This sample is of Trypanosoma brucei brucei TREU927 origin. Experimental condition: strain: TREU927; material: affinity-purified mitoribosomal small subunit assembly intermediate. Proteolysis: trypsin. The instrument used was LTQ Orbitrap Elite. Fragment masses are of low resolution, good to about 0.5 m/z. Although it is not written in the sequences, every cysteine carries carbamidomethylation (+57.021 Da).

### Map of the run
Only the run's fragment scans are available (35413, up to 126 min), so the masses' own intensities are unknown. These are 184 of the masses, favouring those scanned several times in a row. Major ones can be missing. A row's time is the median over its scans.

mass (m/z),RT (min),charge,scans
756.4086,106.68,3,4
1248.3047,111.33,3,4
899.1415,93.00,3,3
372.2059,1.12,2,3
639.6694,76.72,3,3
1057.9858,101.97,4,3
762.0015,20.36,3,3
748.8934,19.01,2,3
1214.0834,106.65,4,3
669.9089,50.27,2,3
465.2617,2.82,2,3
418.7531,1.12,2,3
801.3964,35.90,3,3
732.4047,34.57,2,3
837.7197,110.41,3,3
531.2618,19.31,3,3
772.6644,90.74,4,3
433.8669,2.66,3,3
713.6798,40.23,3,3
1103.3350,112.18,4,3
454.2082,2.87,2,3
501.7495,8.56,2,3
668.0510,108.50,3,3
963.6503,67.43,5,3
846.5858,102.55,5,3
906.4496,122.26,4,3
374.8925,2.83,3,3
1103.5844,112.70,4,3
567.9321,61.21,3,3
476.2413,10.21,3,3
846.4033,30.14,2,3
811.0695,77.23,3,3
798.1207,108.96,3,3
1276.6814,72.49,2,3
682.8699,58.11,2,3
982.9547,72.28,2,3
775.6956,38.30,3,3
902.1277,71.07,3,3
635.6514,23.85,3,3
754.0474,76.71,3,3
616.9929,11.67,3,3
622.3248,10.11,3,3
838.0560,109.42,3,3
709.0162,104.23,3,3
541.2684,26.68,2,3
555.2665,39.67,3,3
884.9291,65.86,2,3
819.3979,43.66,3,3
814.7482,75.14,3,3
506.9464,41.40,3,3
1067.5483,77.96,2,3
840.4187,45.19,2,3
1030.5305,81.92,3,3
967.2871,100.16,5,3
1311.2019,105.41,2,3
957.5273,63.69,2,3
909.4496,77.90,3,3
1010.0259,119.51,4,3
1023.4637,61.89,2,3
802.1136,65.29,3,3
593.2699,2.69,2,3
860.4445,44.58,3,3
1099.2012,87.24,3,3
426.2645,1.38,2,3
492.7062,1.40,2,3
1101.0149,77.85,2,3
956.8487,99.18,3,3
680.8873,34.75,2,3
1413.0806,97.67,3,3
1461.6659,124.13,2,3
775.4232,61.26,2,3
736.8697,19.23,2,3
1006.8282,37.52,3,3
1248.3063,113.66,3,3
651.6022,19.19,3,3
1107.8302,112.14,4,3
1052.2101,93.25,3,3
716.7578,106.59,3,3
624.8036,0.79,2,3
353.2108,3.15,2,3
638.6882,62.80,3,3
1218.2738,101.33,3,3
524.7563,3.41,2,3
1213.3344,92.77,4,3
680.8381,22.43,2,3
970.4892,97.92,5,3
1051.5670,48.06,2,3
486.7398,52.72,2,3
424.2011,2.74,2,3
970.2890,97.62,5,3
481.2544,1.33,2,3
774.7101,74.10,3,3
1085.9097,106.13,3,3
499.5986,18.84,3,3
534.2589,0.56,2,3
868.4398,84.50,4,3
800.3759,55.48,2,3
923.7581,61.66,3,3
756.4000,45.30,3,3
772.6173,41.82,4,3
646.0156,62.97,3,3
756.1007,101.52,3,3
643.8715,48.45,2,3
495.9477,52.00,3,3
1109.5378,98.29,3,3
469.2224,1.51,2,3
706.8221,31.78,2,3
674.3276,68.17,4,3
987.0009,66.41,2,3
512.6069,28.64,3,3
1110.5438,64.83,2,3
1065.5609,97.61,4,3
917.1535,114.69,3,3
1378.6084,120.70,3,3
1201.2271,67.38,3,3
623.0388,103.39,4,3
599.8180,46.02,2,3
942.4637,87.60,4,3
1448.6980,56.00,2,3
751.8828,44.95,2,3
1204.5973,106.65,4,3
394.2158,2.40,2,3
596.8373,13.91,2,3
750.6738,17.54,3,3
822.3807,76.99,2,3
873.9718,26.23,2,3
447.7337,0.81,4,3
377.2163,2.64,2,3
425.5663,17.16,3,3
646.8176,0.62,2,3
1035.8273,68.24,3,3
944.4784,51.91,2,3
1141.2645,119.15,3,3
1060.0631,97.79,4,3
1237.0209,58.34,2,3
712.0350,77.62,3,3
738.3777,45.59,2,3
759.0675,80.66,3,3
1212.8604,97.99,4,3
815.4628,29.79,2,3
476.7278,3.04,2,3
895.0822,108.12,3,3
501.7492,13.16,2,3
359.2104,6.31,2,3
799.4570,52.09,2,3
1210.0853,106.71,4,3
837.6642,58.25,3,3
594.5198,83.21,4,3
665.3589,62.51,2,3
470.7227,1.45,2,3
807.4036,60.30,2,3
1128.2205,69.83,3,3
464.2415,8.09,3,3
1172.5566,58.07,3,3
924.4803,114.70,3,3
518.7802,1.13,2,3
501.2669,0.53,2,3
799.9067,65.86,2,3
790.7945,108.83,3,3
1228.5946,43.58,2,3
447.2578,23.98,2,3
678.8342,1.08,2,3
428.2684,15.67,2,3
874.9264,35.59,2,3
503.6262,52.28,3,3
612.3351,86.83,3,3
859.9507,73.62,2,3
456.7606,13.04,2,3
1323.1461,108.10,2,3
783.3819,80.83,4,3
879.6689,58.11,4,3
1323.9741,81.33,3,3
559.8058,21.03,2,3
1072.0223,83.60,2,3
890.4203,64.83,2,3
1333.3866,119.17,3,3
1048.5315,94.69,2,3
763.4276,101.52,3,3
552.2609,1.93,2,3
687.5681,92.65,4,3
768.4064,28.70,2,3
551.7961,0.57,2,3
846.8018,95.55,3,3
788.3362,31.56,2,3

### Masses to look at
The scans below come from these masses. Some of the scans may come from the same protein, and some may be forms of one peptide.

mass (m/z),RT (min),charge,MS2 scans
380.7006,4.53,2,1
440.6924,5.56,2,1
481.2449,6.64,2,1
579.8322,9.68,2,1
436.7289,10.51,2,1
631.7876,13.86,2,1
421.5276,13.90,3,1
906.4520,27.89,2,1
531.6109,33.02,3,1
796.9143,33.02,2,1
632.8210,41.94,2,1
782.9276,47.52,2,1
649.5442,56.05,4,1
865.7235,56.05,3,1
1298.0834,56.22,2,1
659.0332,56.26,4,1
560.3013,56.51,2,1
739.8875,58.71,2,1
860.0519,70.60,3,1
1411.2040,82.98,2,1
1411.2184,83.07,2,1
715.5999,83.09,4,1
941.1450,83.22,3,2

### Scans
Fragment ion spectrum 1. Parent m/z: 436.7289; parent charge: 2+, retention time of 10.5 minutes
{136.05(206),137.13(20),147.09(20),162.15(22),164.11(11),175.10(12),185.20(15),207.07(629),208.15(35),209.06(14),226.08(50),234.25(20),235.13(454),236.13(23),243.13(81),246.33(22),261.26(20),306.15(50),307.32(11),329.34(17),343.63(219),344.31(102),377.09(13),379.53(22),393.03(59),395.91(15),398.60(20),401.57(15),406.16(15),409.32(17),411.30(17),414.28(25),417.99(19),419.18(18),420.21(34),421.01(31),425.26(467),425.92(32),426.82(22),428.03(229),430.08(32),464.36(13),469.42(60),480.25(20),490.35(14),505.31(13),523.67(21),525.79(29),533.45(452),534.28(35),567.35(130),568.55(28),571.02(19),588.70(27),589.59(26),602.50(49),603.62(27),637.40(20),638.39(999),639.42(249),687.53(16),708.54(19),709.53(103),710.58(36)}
Proposed peptides: {"YAASAYVK": 0.99}
Protein: Uncharacterized protein (Tb08.5H5.480, Q57UJ2)
Ions assigned: y1 at 147.09; a2 at 207.07; b2 at 235.13; y2 at 246.33; b3 at 306.15; precursor-H2O++ at 428.03; y5 at 567.35; y5 isotope at 568.55; y6 at 638.39; y6 isotope at 639.42; y7 at 709.53; y7 isotope at 710.58

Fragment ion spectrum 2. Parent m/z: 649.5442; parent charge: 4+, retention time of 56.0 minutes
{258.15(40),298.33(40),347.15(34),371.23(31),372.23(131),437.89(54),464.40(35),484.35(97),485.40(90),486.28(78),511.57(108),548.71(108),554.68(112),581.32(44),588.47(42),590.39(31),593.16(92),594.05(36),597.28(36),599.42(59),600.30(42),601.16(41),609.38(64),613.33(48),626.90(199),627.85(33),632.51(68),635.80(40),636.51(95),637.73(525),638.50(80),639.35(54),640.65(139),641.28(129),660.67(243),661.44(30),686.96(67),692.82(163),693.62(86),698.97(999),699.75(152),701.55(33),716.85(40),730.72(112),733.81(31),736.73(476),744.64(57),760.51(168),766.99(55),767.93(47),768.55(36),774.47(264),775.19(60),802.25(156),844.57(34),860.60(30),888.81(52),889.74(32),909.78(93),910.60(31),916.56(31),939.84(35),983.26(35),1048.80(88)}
Proposed peptides: {"QFLIDTTDETCHLFGGFEHGDR": 0.99}
Protein: Uncharacterized protein (Tb08.5H5.480, Q57UJ2)
Ions assigned: b2-H2O at 258.15; y3 at 347.15; b3-H2O at 371.23; b3-NH3 at 372.23; y4 or b4-H2O at 484.35; y9++ or y13+++ at 511.57; y14+++ at 554.68; y15+++ at 593.16; y5 at 613.33; y16+++ at 626.90; y11++ at 636.51; y17+++ at 660.67; y18+++ at 698.97; y19+++ at 736.73; y6 at 760.51; y13++ at 766.99

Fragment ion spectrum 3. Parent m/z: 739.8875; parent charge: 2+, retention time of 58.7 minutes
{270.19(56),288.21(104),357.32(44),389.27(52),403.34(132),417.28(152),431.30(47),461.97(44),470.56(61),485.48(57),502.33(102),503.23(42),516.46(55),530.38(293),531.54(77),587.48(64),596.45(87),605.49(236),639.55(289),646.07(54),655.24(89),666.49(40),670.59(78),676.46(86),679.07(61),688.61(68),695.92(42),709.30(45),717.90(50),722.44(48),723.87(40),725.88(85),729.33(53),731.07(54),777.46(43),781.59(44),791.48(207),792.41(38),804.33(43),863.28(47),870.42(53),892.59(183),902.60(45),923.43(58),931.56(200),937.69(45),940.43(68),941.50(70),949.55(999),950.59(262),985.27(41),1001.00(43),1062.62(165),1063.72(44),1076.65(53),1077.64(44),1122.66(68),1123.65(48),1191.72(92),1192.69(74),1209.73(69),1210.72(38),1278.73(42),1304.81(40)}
Proposed peptides: {"GIVFLGTDCIDIR": 0.99}
Protein: Uncharacterized protein (Tb08.5H5.480, Q57UJ2)
Ions assigned: b3 at 270.19; y2 at 288.21; a4 at 389.27; y3 at 403.34; b4 at 417.28; a5 at 502.33; y4 at 516.46; b5 at 530.38; b5 isotope at 531.54; b6 at 587.48; y10-H2O++ at 596.45; y10++ at 605.49; y11++ at 655.24; b7-H2O at 670.59; y5 at 676.46; b7 at 688.61; precursor-H2O++ at 731.07; y6 at 791.48; y6 isotope at 792.41; y7 at 892.59; y8-H2O at 931.56; y8 at 949.55; y8 isotope at 950.59; y9 at 1062.62; y9 isotope at 1063.72; b10 at 1076.65; b10 isotope at 1077.64; b11 at 1191.72; y10 at 1209.73; y10 isotope at 1210.72; b12 at 1304.81

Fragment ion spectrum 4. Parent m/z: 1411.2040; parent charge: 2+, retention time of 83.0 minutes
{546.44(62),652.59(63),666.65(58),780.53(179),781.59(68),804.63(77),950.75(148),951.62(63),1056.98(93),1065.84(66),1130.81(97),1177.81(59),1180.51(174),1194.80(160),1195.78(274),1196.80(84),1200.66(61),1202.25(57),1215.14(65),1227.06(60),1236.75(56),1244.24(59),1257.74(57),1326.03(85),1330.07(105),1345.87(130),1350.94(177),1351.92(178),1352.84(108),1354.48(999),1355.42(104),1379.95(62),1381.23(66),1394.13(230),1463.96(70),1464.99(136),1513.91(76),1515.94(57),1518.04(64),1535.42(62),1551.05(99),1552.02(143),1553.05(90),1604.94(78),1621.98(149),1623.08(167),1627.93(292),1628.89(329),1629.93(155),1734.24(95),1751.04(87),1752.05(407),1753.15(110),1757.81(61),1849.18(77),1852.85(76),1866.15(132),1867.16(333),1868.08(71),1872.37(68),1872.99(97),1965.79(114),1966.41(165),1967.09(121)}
Proposed peptides: {"DGYQVFFVDEASLRPFGIGASGTLFK": 0.90}
Protein: Uncharacterized protein (Tb08.5H5.480, Q57UJ2)
Ions assigned: b5-NH3 at 546.44; y6 at 652.59; y8 at 780.53; y8 isotope at 781.59; y10 at 950.75; y10 isotope at 951.62; y20++ at 1056.98; y12-NH3 at 1177.81; y12 at 1194.80; b10 at 1200.66; y13 at 1350.94; y13 isotope at 1351.92; y14 at 1463.96; y15 at 1551.05; y16-NH3 at 1604.94; y16 at 1621.98; y16 isotope at 1623.08; b14 at 1627.93; b14 isotope at 1628.89; y17 at 1751.04; y18-NH3 at 1849.18; y18 at 1866.15

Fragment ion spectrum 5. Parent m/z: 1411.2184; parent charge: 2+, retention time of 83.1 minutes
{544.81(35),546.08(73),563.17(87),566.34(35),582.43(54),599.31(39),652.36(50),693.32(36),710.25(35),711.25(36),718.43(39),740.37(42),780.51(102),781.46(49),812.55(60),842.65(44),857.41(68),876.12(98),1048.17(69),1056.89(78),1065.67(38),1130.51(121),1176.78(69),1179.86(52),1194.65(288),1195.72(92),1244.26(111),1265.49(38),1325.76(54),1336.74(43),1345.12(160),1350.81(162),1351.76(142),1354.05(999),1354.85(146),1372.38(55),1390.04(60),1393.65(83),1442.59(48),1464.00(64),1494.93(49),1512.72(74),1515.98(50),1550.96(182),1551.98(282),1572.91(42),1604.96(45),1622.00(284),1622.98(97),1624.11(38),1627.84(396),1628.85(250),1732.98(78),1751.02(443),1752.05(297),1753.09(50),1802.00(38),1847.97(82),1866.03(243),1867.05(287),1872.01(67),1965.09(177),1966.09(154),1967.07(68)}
The same precursor as scan 4 and at about the same time. The peaks in common include scan 4's y8, y12, y13, y14, y15, y16, y17 and y18.
Proposed peptides: {"DGYQVFFVDEASLRPFGIGASGTLFK": 0.99}
Protein: Uncharacterized protein (Tb08.5H5.480, Q57UJ2)
Ions assigned: b5 at 563.17; y6 at 652.36; b6-NH3 at 693.32; b6 at 710.25; y8 at 780.51; y8 isotope at 781.46; b7 at 857.41; y17++ at 876.12; y21++ at 1130.51; y12-H2O at 1176.78; y22++ at 1179.86; y12 at 1194.65; y12 isotope at 1195.72; y13 at 1350.81; y13 isotope at 1351.76; y25++ at 1354.05; y14 at 1464.00; y15 at 1550.96; y16-NH3 at 1604.96; y16 at 1622.00; y16 isotope at 1622.98; b14 at 1627.84; b14 isotope at 1628.85; y17-H2O at 1732.98; y17 at 1751.02; y17 isotope at 1752.05; y18-H2O at 1847.97; y18 at 1866.03; y18 isotope at 1867.05; b16 at 1872.01; y19 at 1965.09; y19 isotope at 1966.09

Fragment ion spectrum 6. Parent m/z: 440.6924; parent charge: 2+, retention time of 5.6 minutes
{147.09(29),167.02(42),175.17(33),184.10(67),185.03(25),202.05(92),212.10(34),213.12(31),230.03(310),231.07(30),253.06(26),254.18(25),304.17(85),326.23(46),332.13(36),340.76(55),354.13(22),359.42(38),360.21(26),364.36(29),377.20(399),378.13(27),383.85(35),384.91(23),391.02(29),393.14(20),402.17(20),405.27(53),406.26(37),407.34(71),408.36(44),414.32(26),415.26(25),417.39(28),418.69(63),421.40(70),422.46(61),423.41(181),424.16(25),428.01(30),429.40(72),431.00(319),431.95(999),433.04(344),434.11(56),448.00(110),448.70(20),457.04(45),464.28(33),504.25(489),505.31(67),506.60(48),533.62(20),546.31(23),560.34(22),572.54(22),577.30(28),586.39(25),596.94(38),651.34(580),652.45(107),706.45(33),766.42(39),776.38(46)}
Proposed peptides: {"NDFAEER": 0.99}
Protein: Uncharacterized protein (Tb08.5H5.480, Q57UJ2)
Ions assigned: y1 at 175.17; a2 at 202.05; b2-H2O at 212.10; b2 at 230.03; y2 at 304.17; b3 at 377.20; b3 isotope at 378.13; precursor-H2O++ at 431.95; b4 at 448.00; y4 at 504.25; y4 isotope at 505.31; b5 at 577.30; y5 at 651.34; y5 isotope at 652.45; y6 at 766.42

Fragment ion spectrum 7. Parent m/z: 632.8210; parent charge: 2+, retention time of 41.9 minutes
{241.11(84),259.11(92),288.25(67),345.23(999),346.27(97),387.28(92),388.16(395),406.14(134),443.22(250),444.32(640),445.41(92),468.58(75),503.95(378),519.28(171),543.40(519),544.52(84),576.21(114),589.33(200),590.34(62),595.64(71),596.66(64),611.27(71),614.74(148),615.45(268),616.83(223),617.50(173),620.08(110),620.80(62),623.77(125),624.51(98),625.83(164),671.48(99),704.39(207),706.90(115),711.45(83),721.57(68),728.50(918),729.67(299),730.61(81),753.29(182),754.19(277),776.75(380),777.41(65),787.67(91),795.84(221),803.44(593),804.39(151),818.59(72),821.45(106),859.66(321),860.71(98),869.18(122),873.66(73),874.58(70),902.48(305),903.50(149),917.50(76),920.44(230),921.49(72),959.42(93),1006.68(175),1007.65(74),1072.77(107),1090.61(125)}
Proposed peptides: {"EEFMGQVVGIR": 0.99}
Protein: Uncharacterized protein (Tb08.5H5.480, Q57UJ2)
Ions assigned: b2-H2O at 241.11; b2 at 259.11; y2 at 288.25; y3 at 345.23; b3-H2O at 388.16; b3 at 406.14; y4 at 444.32; y4 isotope at 445.41; y9++ at 503.95; b4-H2O at 519.28; y5 at 543.40; y5 isotope at 544.52; b5-H2O at 576.21; precursor-H2O++ at 623.77; y6 at 671.48; b6-H2O at 704.39; y7-NH3 at 711.45; y7 at 728.50; y7 isotope at 729.67; b7-H2O at 803.44; b7 at 821.45; y8 at 859.66; y8 isotope at 860.71; b8-H2O at 902.48; b8-H2O isotope at 903.50; b8 at 920.44; b8 isotope at 921.49; b9-H2O at 959.42; y9 at 1006.68; y9 isotope at 1007.65; b10 at 1090.61

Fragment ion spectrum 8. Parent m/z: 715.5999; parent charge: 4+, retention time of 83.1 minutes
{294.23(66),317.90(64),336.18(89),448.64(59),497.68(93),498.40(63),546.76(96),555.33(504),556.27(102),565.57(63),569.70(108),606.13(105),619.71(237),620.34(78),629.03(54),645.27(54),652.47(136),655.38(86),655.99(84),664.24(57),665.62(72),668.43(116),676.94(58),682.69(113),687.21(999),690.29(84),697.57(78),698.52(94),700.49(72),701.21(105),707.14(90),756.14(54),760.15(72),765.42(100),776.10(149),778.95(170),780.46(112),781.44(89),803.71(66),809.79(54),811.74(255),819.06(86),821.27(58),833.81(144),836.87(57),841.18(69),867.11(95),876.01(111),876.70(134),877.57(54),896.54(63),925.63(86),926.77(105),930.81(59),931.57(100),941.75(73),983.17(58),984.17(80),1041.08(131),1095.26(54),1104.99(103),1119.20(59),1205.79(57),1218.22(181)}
Proposed peptides: not identified

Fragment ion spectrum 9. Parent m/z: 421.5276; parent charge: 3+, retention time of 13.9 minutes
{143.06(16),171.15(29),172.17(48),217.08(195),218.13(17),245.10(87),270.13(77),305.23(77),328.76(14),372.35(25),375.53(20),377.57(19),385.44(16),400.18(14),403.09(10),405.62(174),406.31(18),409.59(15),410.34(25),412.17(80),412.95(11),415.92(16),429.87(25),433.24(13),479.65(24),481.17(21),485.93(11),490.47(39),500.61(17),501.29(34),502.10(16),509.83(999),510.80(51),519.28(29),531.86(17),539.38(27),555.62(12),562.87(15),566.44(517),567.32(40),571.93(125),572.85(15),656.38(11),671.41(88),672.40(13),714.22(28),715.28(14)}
Proposed peptides: {"MLCAMHVDTGK": 0.99}
Protein: Uncharacterized protein (Tb08.5H5.480, Q57UJ2)
Ions assigned: a2 at 217.08; b2 at 245.10; y3 at 305.23; y8++ at 429.87; b8++ at 479.65; y9++ at 509.83; y5 at 519.28; y10++ at 566.44

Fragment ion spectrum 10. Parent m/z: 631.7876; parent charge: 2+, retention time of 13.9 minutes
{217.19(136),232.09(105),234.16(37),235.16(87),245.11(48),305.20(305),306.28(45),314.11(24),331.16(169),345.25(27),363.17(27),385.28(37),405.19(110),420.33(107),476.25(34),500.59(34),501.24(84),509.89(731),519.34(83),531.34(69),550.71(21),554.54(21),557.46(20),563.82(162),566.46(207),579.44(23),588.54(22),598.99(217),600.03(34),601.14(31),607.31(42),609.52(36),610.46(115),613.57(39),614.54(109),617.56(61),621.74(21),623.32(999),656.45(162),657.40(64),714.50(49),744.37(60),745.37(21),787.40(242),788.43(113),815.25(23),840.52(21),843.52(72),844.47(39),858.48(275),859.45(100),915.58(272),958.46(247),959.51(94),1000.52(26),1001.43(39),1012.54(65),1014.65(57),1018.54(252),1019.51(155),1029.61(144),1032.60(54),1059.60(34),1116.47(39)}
Same neutral mass as scan 9, at another charge and at about the same time. The peaks in common include scan 9's b2, y3, y5, y9++ and y10++.
Proposed peptides: {"MLCAMHVDTGK": 0.99}
Protein: Uncharacterized protein (Tb08.5H5.480, Q57UJ2)
Ions assigned: a2 at 217.19; b2 at 245.11; y3 at 305.20; b3 at 405.19; y4 at 420.33; b4 at 476.25; y9++ at 509.89; y5 at 519.34; y10++ at 566.46; b5 at 607.31; y6 at 656.45; y6 isotope at 657.40; b6 at 744.37; b6 isotope at 745.37; y7 at 787.40; y7 isotope at 788.43; y8-H2O at 840.52; b7 at 843.52; b7 isotope at 844.47; y8 at 858.48; y8 isotope at 859.45; b8 at 958.46; b8 isotope at 959.51; y9-H2O at 1000.52; y9-NH3 at 1001.43; y9 at 1018.54; y9 isotope at 1019.51; b9 at 1059.60; b10 at 1116.47

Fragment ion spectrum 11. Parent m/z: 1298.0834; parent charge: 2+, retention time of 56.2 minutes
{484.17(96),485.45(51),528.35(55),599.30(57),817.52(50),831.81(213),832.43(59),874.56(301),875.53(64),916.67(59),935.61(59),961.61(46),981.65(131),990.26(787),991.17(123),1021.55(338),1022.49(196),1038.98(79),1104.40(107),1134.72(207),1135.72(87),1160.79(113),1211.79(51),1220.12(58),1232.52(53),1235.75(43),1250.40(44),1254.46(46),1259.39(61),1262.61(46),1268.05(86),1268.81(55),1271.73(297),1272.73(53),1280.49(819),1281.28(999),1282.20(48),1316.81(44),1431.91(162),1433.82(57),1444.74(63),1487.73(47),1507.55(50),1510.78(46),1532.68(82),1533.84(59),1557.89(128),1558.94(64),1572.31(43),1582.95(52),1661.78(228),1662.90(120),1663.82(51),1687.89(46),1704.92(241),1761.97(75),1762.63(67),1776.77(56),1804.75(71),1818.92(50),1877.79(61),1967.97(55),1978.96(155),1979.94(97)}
Proposed peptides: {"QFLIDTTDETCHLFGGFEHGDR": 0.99}
Protein: Uncharacterized protein (Tb08.5H5.480, Q57UJ2)
Ions assigned: y4 at 484.17; b4-NH3 at 485.45; b5-H2O at 599.30; y7 at 817.52; y14++ at 831.81; y8 at 874.56; y8 isotope at 875.53; b8-H2O at 916.67; y17++ at 990.26; y9 at 1021.55; y9 isotope at 1022.49; y19++ at 1104.40; y10 at 1134.72; y10 isotope at 1135.72; y20++ at 1160.79; y11 at 1271.73; y11 isotope at 1272.73; y12 at 1431.91; a12 at 1433.82; b12-NH3 at 1444.74; y13 at 1532.68; y13 isotope at 1533.84; b13-NH3 at 1557.89; b13-NH3 isotope at 1558.94; y14 at 1661.78; y14 isotope at 1662.90; b14-NH3 at 1704.92; b15-NH3 at 1761.97; y15 at 1776.77; b16-NH3 at 1818.92; y16 at 1877.79; y17 at 1978.96; y17 isotope at 1979.94

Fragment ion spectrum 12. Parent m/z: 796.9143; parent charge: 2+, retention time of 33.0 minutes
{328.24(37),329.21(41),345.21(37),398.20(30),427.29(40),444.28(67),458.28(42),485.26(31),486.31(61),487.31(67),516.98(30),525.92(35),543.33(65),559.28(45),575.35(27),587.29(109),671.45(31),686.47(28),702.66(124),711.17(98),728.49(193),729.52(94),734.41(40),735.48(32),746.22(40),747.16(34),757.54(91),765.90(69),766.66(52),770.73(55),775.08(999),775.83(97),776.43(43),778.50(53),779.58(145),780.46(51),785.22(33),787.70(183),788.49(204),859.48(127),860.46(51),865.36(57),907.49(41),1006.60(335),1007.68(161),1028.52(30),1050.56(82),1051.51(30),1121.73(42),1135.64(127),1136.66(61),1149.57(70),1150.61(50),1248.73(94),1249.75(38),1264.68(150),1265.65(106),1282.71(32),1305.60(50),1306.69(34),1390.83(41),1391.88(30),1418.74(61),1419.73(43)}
Against scan 7, this peptide measures about 328.19 Da heavier. The peaks in common include that scan's y3, y4, y5, y6, y7, y8 and y9. Moved by the same mass: that scan's b2 to 587.29 (b5 here), b3 to 734.41 (b6 here), b7 to 1149.57 (b10 here), b8 to 1248.73 (b11 here), b10 to 1418.74 (b13 here).
Proposed peptides: {"TAREEFMGQVVGIR": 0.99}
Protein: Uncharacterized protein (Tb08.5H5.480, Q57UJ2)
Ions assigned: y3-NH3 at 328.24; b3 at 329.21; y3 at 345.21; y4-NH3 at 427.29; y4 at 444.28; b4 at 458.28; y5 at 543.33; a5 at 559.28; b5 at 587.29; y6 at 671.45; y12++ at 711.17; y7 at 728.49; y7 isotope at 729.52; b6 at 734.41; y8 at 859.48; y8 isotope at 860.46; b7 at 865.36; y9 at 1006.60; y9 isotope at 1007.68; b9 at 1050.56; b9 isotope at 1051.51; y10 at 1135.64; y10 isotope at 1136.66; b10 at 1149.57; b10 isotope at 1150.61; b11 at 1248.73; b11 isotope at 1249.75; y11 at 1264.68; y11 isotope at 1265.65; b12 at 1305.60; b12 isotope at 1306.69; a13 at 1390.83; b13 at 1418.74; b13 isotope at 1419.73

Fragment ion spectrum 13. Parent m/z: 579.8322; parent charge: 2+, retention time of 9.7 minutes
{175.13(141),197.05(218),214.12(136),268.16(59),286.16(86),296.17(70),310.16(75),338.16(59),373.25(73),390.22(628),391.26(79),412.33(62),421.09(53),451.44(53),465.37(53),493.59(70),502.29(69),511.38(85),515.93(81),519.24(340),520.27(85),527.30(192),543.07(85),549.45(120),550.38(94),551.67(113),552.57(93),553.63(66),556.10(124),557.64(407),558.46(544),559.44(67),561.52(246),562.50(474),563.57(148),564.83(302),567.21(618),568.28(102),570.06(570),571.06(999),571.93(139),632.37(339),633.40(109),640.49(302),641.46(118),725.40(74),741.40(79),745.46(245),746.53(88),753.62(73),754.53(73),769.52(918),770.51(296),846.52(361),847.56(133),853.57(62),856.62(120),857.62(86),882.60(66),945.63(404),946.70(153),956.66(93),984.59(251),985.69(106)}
Proposed peptides: {"GRVTLLESQR": 0.99}
Protein: Uncharacterized protein (Tb08.5H5.480, Q57UJ2)
Ions assigned: y1 at 175.13; b2-NH3 at 197.05; b2 at 214.12; y2-NH3 at 286.16; b3-NH3 at 296.17; y3 at 390.22; y3 isotope at 391.26; y4-NH3 at 502.29; y4 at 519.24; y4 isotope at 520.27; b5 at 527.30; precursor-H2O++ at 571.06; y5 at 632.37; y5 isotope at 633.40; b6 at 640.49; b6 isotope at 641.46; a7 at 741.40; y6 at 745.46; y6 isotope at 746.53; b7 at 769.52; b7 isotope at 770.51; y7 at 846.52; y7 isotope at 847.56; b8 at 856.62; y8 at 945.63; y8 isotope at 946.70; b9 at 984.59; b9 isotope at 985.69

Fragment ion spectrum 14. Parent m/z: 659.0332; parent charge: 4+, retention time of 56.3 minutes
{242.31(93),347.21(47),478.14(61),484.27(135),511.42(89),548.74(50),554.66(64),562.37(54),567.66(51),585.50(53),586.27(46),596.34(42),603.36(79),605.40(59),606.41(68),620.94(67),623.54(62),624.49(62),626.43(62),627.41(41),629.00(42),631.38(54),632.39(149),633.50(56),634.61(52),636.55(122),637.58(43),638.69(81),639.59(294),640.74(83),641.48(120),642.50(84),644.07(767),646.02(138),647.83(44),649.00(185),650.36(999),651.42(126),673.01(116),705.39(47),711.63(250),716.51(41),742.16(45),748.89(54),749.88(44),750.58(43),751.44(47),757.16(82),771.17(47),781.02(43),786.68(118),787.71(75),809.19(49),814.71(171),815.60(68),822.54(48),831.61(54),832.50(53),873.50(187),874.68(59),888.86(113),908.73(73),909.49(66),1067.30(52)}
Compared with scan 2, this peptide measures about 37.96 Da heavier. Shared peaks include that scan's y3 and y11++. Moved by the same mass, divided by the ion's charge: that scan's y18+++ to 711.63.
Proposed peptides: {"QFLIDTTDETCHLFGGFEHGDR plus a potassium ion in place of a proton (+37.956 Da), site not determined": 0.90}
Protein: Uncharacterized protein (Tb08.5H5.480, Q57UJ2)
Ions assigned: y3 at 347.21; y4 at 484.27; y9++ at 511.42; y11++ at 636.55; b11-H2O++ at 673.01; y18+++ at 711.63; y12++ at 716.51; y20+++ at 786.68; y14++ at 831.61; y15++ at 888.86

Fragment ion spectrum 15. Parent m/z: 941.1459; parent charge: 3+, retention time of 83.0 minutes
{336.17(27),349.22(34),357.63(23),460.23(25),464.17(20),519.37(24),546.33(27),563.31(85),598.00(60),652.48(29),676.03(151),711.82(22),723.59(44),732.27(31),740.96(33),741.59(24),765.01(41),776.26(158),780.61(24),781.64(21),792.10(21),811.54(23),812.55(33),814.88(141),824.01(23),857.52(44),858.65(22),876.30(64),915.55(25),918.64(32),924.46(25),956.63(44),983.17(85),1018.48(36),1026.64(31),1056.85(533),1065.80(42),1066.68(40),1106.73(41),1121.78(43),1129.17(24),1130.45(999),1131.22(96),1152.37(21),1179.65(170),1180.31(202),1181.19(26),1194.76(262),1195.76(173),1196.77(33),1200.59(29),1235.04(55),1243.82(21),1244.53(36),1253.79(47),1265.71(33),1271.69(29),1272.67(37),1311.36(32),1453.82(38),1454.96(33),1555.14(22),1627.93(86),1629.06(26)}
The same neutral mass as scan 5, at another charge and at about the same time. Shared peaks include scan 5's b7, b14, y6, y8, y12, y17++, y21++ and y22++.
Proposed peptides: {"DGYQVFFVDEASLRPFGIGASGTLFK": 0.99}
Protein: Uncharacterized protein (Tb08.5H5.480, Q57UJ2)
Ions assigned: b3 at 336.17; b4 at 464.17; b5-NH3 at 546.33; b5 at 563.31; y12++ at 598.00; y6 at 652.48; y13++ at 676.03; y15++ at 776.26; y8 at 780.61; y16++ at 811.54; b14++ at 814.88; b7 at 857.52; b7 isotope at 858.65; y17++ at 876.30; y19++ at 983.17; y20++ at 1056.85; b21++ at 1129.17; y21++ at 1130.45; y22++ at 1179.65; y12 at 1194.76; y12 isotope at 1195.76; b10 at 1200.59; y23++ at 1243.82; b11 at 1271.69; b13-H2O at 1453.82; b13-H2O isotope at 1454.96; b14 at 1627.93; b14 isotope at 1629.06

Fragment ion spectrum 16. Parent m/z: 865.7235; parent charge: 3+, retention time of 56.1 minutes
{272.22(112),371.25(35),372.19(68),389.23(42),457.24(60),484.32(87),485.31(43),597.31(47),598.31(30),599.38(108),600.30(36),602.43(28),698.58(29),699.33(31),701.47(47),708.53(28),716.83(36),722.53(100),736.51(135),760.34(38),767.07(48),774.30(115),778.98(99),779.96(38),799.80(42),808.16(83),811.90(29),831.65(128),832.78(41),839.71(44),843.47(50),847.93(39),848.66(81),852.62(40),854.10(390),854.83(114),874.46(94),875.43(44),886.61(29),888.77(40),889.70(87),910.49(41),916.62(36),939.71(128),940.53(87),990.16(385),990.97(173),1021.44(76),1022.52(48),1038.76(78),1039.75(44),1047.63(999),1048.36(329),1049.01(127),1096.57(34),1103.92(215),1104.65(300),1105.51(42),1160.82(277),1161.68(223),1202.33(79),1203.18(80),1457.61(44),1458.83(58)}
The same neutral mass as scan 2, at another charge and at about the same time. Shared peaks include that scan's y6, y13++ and y19+++.
Proposed peptides: {"QFLIDTTDETCHLFGGFEHGDR": 0.99}
Protein: Uncharacterized protein (Tb08.5H5.480, Q57UJ2)
Ions assigned: y2-H2O at 272.22; b3-H2O at 371.25; b3-NH3 at 372.19; b3 at 389.23; y4 at 484.32; b5-H2O at 599.38; b12-H2O++ at 722.53; y19+++ at 736.51; y6 at 760.34; y13++ at 767.07; y20+++ at 774.30; b13-H2O++ at 778.98; y14++ at 831.65; y8 at 874.46; y8 isotope at 875.43; b15++ at 889.70; y16++ at 939.71; y17++ at 990.16; y9 at 1021.44; y9 isotope at 1022.52; y18++ at 1047.63; y19++ at 1103.92; y20++ at 1160.82

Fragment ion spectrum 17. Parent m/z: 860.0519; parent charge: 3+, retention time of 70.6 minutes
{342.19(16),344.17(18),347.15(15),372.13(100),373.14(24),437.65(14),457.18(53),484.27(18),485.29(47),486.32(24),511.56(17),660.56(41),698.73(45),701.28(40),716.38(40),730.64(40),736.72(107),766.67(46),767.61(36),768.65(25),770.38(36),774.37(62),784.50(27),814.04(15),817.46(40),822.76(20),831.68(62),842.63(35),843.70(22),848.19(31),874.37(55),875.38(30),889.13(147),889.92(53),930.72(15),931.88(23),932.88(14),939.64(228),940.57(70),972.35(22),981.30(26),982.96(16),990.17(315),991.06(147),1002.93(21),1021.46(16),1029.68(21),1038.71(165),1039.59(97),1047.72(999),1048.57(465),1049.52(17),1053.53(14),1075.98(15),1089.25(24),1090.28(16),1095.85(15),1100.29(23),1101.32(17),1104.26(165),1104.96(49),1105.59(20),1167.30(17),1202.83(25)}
Against scan 16, this peptide measures about 17.01 Da lighter. Recurring here: scan 16's y8, y16++, y17++, y18++, y19++ and y19+++. Moved by the same mass: scan 16's b3 to 372.13.
Proposed peptides: {"(pyro)-QFLIDTTDETCHLFGGFEHGDR": 0.99}
Protein: Uncharacterized protein (Tb08.5H5.480, Q57UJ2)
Ions assigned: b3 at 372.13; b3 isotope at 373.14; b4 at 485.29; b6 at 701.28; y12++ at 716.38; y19+++ at 736.72; y7 at 817.46; y8 at 874.37; y8 isotope at 875.38; y15++ at 889.13; y16++ at 939.64; y17++ at 990.17; y18-H2O++ or b18-H2O++ at 1038.71; y18++ at 1047.72; y19++ at 1104.26

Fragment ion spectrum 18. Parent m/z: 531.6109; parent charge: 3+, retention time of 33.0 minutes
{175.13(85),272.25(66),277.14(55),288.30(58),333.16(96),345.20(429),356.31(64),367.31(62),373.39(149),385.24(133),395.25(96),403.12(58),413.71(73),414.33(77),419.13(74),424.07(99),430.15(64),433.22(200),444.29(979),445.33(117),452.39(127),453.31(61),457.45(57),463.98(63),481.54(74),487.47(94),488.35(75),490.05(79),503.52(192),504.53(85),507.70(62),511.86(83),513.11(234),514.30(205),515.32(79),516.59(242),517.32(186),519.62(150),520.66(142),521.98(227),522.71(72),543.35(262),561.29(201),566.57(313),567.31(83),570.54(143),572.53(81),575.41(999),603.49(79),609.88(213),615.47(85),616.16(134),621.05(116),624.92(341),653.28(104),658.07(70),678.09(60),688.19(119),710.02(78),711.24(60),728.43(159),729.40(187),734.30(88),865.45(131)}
Same neutral mass as scan 12, at another charge and at about the same time. Recurring here: scan 12's b6, b7, y3, y4, y5 and y7.
Proposed peptides: {"TAREEFMGQVVGIR": 0.99}
Protein: Uncharacterized protein (Tb08.5H5.480, Q57UJ2)
Ions assigned: y1 at 175.13; y5++ at 272.25; y2 at 288.30; y3 at 345.20; b7++ at 433.22; y4 at 444.29; y4 isotope at 445.33; y5 at 543.35; b10++ at 575.41; b11++ at 624.92; b12++ at 653.28; b13++ at 710.02; y7 at 728.43; b6 at 734.30; b7 at 865.45

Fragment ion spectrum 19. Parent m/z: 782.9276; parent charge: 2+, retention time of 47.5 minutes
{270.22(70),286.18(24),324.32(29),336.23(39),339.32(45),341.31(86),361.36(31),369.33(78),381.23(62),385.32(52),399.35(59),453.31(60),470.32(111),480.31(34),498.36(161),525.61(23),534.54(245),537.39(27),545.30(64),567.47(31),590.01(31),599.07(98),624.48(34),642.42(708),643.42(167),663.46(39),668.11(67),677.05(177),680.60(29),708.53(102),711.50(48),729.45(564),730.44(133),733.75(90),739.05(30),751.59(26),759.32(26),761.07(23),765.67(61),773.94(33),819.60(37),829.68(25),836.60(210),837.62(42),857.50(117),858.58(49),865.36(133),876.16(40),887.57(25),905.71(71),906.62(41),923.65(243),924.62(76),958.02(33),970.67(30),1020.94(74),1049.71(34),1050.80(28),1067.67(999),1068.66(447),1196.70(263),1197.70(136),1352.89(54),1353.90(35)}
Proposed peptides: {"VLGVEPLQSPPSWR": 0.99}
Protein: Uncharacterized protein (Tb08.5H5.480, Q57UJ2)
Ions assigned: b3 at 270.22; a4 at 341.31; y2 at 361.36; b4 at 369.33; a5 at 470.32; b5-H2O at 480.31; b5 at 498.36; y9++ at 534.54; y4 at 545.30; a6 at 567.47; y10++ at 599.07; y5-H2O at 624.48; y5 at 642.42; y5 isotope at 643.42; y12++ at 677.05; a7 at 680.60; b7 at 708.53; y6-H2O at 711.50; y6 at 729.45; y6 isotope at 730.44; y13++ at 733.75; b8-NH3 at 819.60; b8 at 836.60; b8 isotope at 837.62; y7 at 857.50; y7 isotope at 858.58; b9-H2O at 905.71; b9 at 923.65; b9 isotope at 924.62; y8 at 970.67; y9-H2O at 1049.71; y9-H2O isotope at 1050.80; y9 at 1067.67; y9 isotope at 1068.66; y10 at 1196.70; y10 isotope at 1197.70; y12 at 1352.89; y12 isotope at 1353.90

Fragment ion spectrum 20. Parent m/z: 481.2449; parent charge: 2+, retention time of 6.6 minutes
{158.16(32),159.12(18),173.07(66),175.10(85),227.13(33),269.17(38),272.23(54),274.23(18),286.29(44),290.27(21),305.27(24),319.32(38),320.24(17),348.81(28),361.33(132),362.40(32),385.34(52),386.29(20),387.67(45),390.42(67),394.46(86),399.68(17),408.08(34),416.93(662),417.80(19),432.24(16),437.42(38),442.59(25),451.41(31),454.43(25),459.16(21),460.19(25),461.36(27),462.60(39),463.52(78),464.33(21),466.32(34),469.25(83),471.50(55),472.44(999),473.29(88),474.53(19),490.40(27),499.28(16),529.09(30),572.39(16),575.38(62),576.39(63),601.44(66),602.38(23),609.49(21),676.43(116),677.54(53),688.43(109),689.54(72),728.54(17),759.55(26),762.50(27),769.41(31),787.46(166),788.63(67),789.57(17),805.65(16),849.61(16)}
Proposed peptides: {"ERWESVR": 0.99}
Protein: Uncharacterized protein (Tb08.5H5.480, Q57UJ2)
Ions assigned: y1-NH3 at 158.16; y1 at 175.10; b2-NH3 at 269.17; b2 at 286.29; y3 at 361.33; y3 isotope at 362.40; b6++ at 394.46; y6++ at 416.93; precursor-H2O++ at 472.44; y4 at 490.40; b4 at 601.44; b4 isotope at 602.38; y5 at 676.43; y5 isotope at 677.54; b5 at 688.43; b6-H2O at 769.41; b6 at 787.46; b6 isotope at 788.63

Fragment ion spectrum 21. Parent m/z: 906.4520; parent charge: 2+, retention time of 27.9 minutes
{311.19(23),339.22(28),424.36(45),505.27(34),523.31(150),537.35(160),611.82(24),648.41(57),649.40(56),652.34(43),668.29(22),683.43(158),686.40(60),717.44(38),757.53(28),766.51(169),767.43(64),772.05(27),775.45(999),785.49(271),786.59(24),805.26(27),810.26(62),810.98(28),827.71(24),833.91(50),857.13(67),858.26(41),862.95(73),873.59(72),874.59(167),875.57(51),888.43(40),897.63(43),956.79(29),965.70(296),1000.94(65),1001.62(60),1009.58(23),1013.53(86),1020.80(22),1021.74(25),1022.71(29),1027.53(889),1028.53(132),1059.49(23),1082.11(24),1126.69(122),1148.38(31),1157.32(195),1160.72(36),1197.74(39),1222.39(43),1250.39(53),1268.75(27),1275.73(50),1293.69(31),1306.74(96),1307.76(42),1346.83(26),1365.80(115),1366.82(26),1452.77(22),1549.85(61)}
Proposed peptides: {"VYPSPAAVPYDDPVHGK": 0.99}
Protein: Uncharacterized protein (Tb08.5H5.480, Q57UJ2)
Ions assigned: y5 at 537.35; y6 at 652.34; y13++ at 683.43; b7 at 686.40; a8 at 757.53; y15-H2O++ at 766.51; y15++ at 775.45; b8 at 785.49; b8 isotope at 786.59; y16++ at 857.13; precursor-H2O++ at 897.63; y9-H2O at 1009.58; y9 at 1027.53; y9 isotope at 1028.53; y10 at 1126.69; b11 at 1160.72; y11 at 1197.74; y12 at 1268.75; b12 at 1275.73; y13 at 1365.80; y13 isotope at 1366.82; y14 at 1452.77; y15 at 1549.85

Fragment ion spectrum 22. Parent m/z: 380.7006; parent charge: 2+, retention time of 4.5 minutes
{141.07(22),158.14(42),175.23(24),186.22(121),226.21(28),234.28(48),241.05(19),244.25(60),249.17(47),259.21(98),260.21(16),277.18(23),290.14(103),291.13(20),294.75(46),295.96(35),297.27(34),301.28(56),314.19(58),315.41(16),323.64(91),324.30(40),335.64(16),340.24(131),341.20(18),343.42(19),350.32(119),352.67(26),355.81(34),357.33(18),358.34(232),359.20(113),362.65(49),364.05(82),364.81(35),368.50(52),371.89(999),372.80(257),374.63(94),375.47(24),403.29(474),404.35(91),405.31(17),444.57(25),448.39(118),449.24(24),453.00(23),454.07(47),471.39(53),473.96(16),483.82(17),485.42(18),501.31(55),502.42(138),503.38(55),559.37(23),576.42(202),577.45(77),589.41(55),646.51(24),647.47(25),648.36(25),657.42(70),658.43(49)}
Proposed peptides: {"GGGSVLDR": 0.99}
Protein: Uncharacterized protein (Tb08.5H5.480, Q57UJ2)
Ions assigned: y1-NH3 at 158.14; y1 at 175.23; b4 at 259.21; y2 at 290.14; b5-H2O at 340.24; b5 at 358.34; precursor-H2O++ at 371.89; y3 at 403.29; y3 isotope at 404.35; b6 at 471.39; y4 at 502.42; y4 isotope at 503.38; y5 at 589.41; y6 at 646.51

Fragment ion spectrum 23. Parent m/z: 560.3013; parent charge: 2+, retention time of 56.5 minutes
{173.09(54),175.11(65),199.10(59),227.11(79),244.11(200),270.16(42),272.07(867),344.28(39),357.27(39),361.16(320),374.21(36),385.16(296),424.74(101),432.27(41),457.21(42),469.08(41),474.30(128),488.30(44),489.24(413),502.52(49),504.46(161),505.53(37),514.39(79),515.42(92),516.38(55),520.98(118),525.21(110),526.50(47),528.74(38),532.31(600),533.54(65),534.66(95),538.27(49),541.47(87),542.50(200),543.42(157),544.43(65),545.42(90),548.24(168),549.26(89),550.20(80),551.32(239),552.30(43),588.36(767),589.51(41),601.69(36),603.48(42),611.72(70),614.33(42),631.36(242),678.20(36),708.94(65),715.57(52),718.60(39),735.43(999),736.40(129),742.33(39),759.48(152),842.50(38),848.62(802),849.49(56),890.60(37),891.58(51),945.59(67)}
Proposed peptides: {"DGVLFVQWR": 0.99}
Protein: Uncharacterized protein (Tb08.5H5.480, Q57UJ2)
Ions assigned: b2 at 173.09; y1 at 175.11; a3 at 244.11; b3 at 272.07; y2-NH3 at 344.28; a4 at 357.27; y2 at 361.16; b4 at 385.16; y6++ at 424.74; y7++ at 474.30; y3 at 489.24; b5-H2O at 514.39; b5 at 532.31; precursor-H2O++ at 551.32; y4 at 588.36; y4 isotope at 589.51; b6 at 631.36; y5 at 735.43; y5 isotope at 736.40; b7-NH3 at 742.33; b7 at 759.48; y6 at 848.62; y6 isotope at 849.49; b8 at 945.59

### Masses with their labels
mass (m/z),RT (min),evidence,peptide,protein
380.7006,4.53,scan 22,GGGSVLDR,Tb08.5H5.480
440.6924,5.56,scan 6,NDFAEER,Tb08.5H5.480
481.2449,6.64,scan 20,ERWESVR,Tb08.5H5.480
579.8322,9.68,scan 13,GRVTLLESQR,Tb08.5H5.480
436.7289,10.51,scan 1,YAASAYVK,Tb08.5H5.480
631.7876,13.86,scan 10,MLCAMHVDTGK,Tb08.5H5.480
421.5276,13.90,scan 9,MLCAMHVDTGK,Tb08.5H5.480
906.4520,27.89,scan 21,VYPSPAAVPYDDPVHGK,Tb08.5H5.480
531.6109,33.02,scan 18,TAREEFMGQVVGIR,Tb08.5H5.480
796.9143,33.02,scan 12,TAREEFMGQVVGIR,Tb08.5H5.480
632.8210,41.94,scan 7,EEFMGQVVGIR,Tb08.5H5.480
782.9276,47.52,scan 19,VLGVEPLQSPPSWR,Tb08.5H5.480
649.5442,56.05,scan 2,QFLIDTTDETCHLFGGFEHGDR,Tb08.5H5.480
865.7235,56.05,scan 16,QFLIDTTDETCHLFGGFEHGDR,Tb08.5H5.480
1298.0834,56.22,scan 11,QFLIDTTDETCHLFGGFEHGDR,Tb08.5H5.480
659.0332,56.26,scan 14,"QFLIDTTDETCHLFGGFEHGDR plus a potassium ion in place of a proton (+37.956 Da), site not determined",Tb08.5H5.480
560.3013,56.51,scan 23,DGVLFVQWR,Tb08.5H5.480
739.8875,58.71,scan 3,GIVFLGTDCIDIR,Tb08.5H5.480
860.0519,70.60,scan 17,(pyro)-QFLIDTTDETCHLFGGFEHGDR,Tb08.5H5.480
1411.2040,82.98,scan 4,DGYQVFFVDEASLRPFGIGASGTLFK,Tb08.5H5.480
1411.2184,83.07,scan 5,DGYQVFFVDEASLRPFGIGASGTLFK,Tb08.5H5.480
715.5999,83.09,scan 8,unknown,-
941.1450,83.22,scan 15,DGYQVFFVDEASLRPFGIGASGTLFK,Tb08.5H5.480

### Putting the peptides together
- Scans 1, 2, 3, 4, 5, 6, 7, 9, 10, 11, 12, 13, 14, 15, 16, 17, 18, 19, 20, 21, 22 and 23: 14 peptides of Uncharacterized protein (Tb08.5H5.480, Q57UJ2). These scans cover residues 579-604, 609-647, 695-705, 710-770, 774-781, 802-815 and 820-826 of its 1788 residues.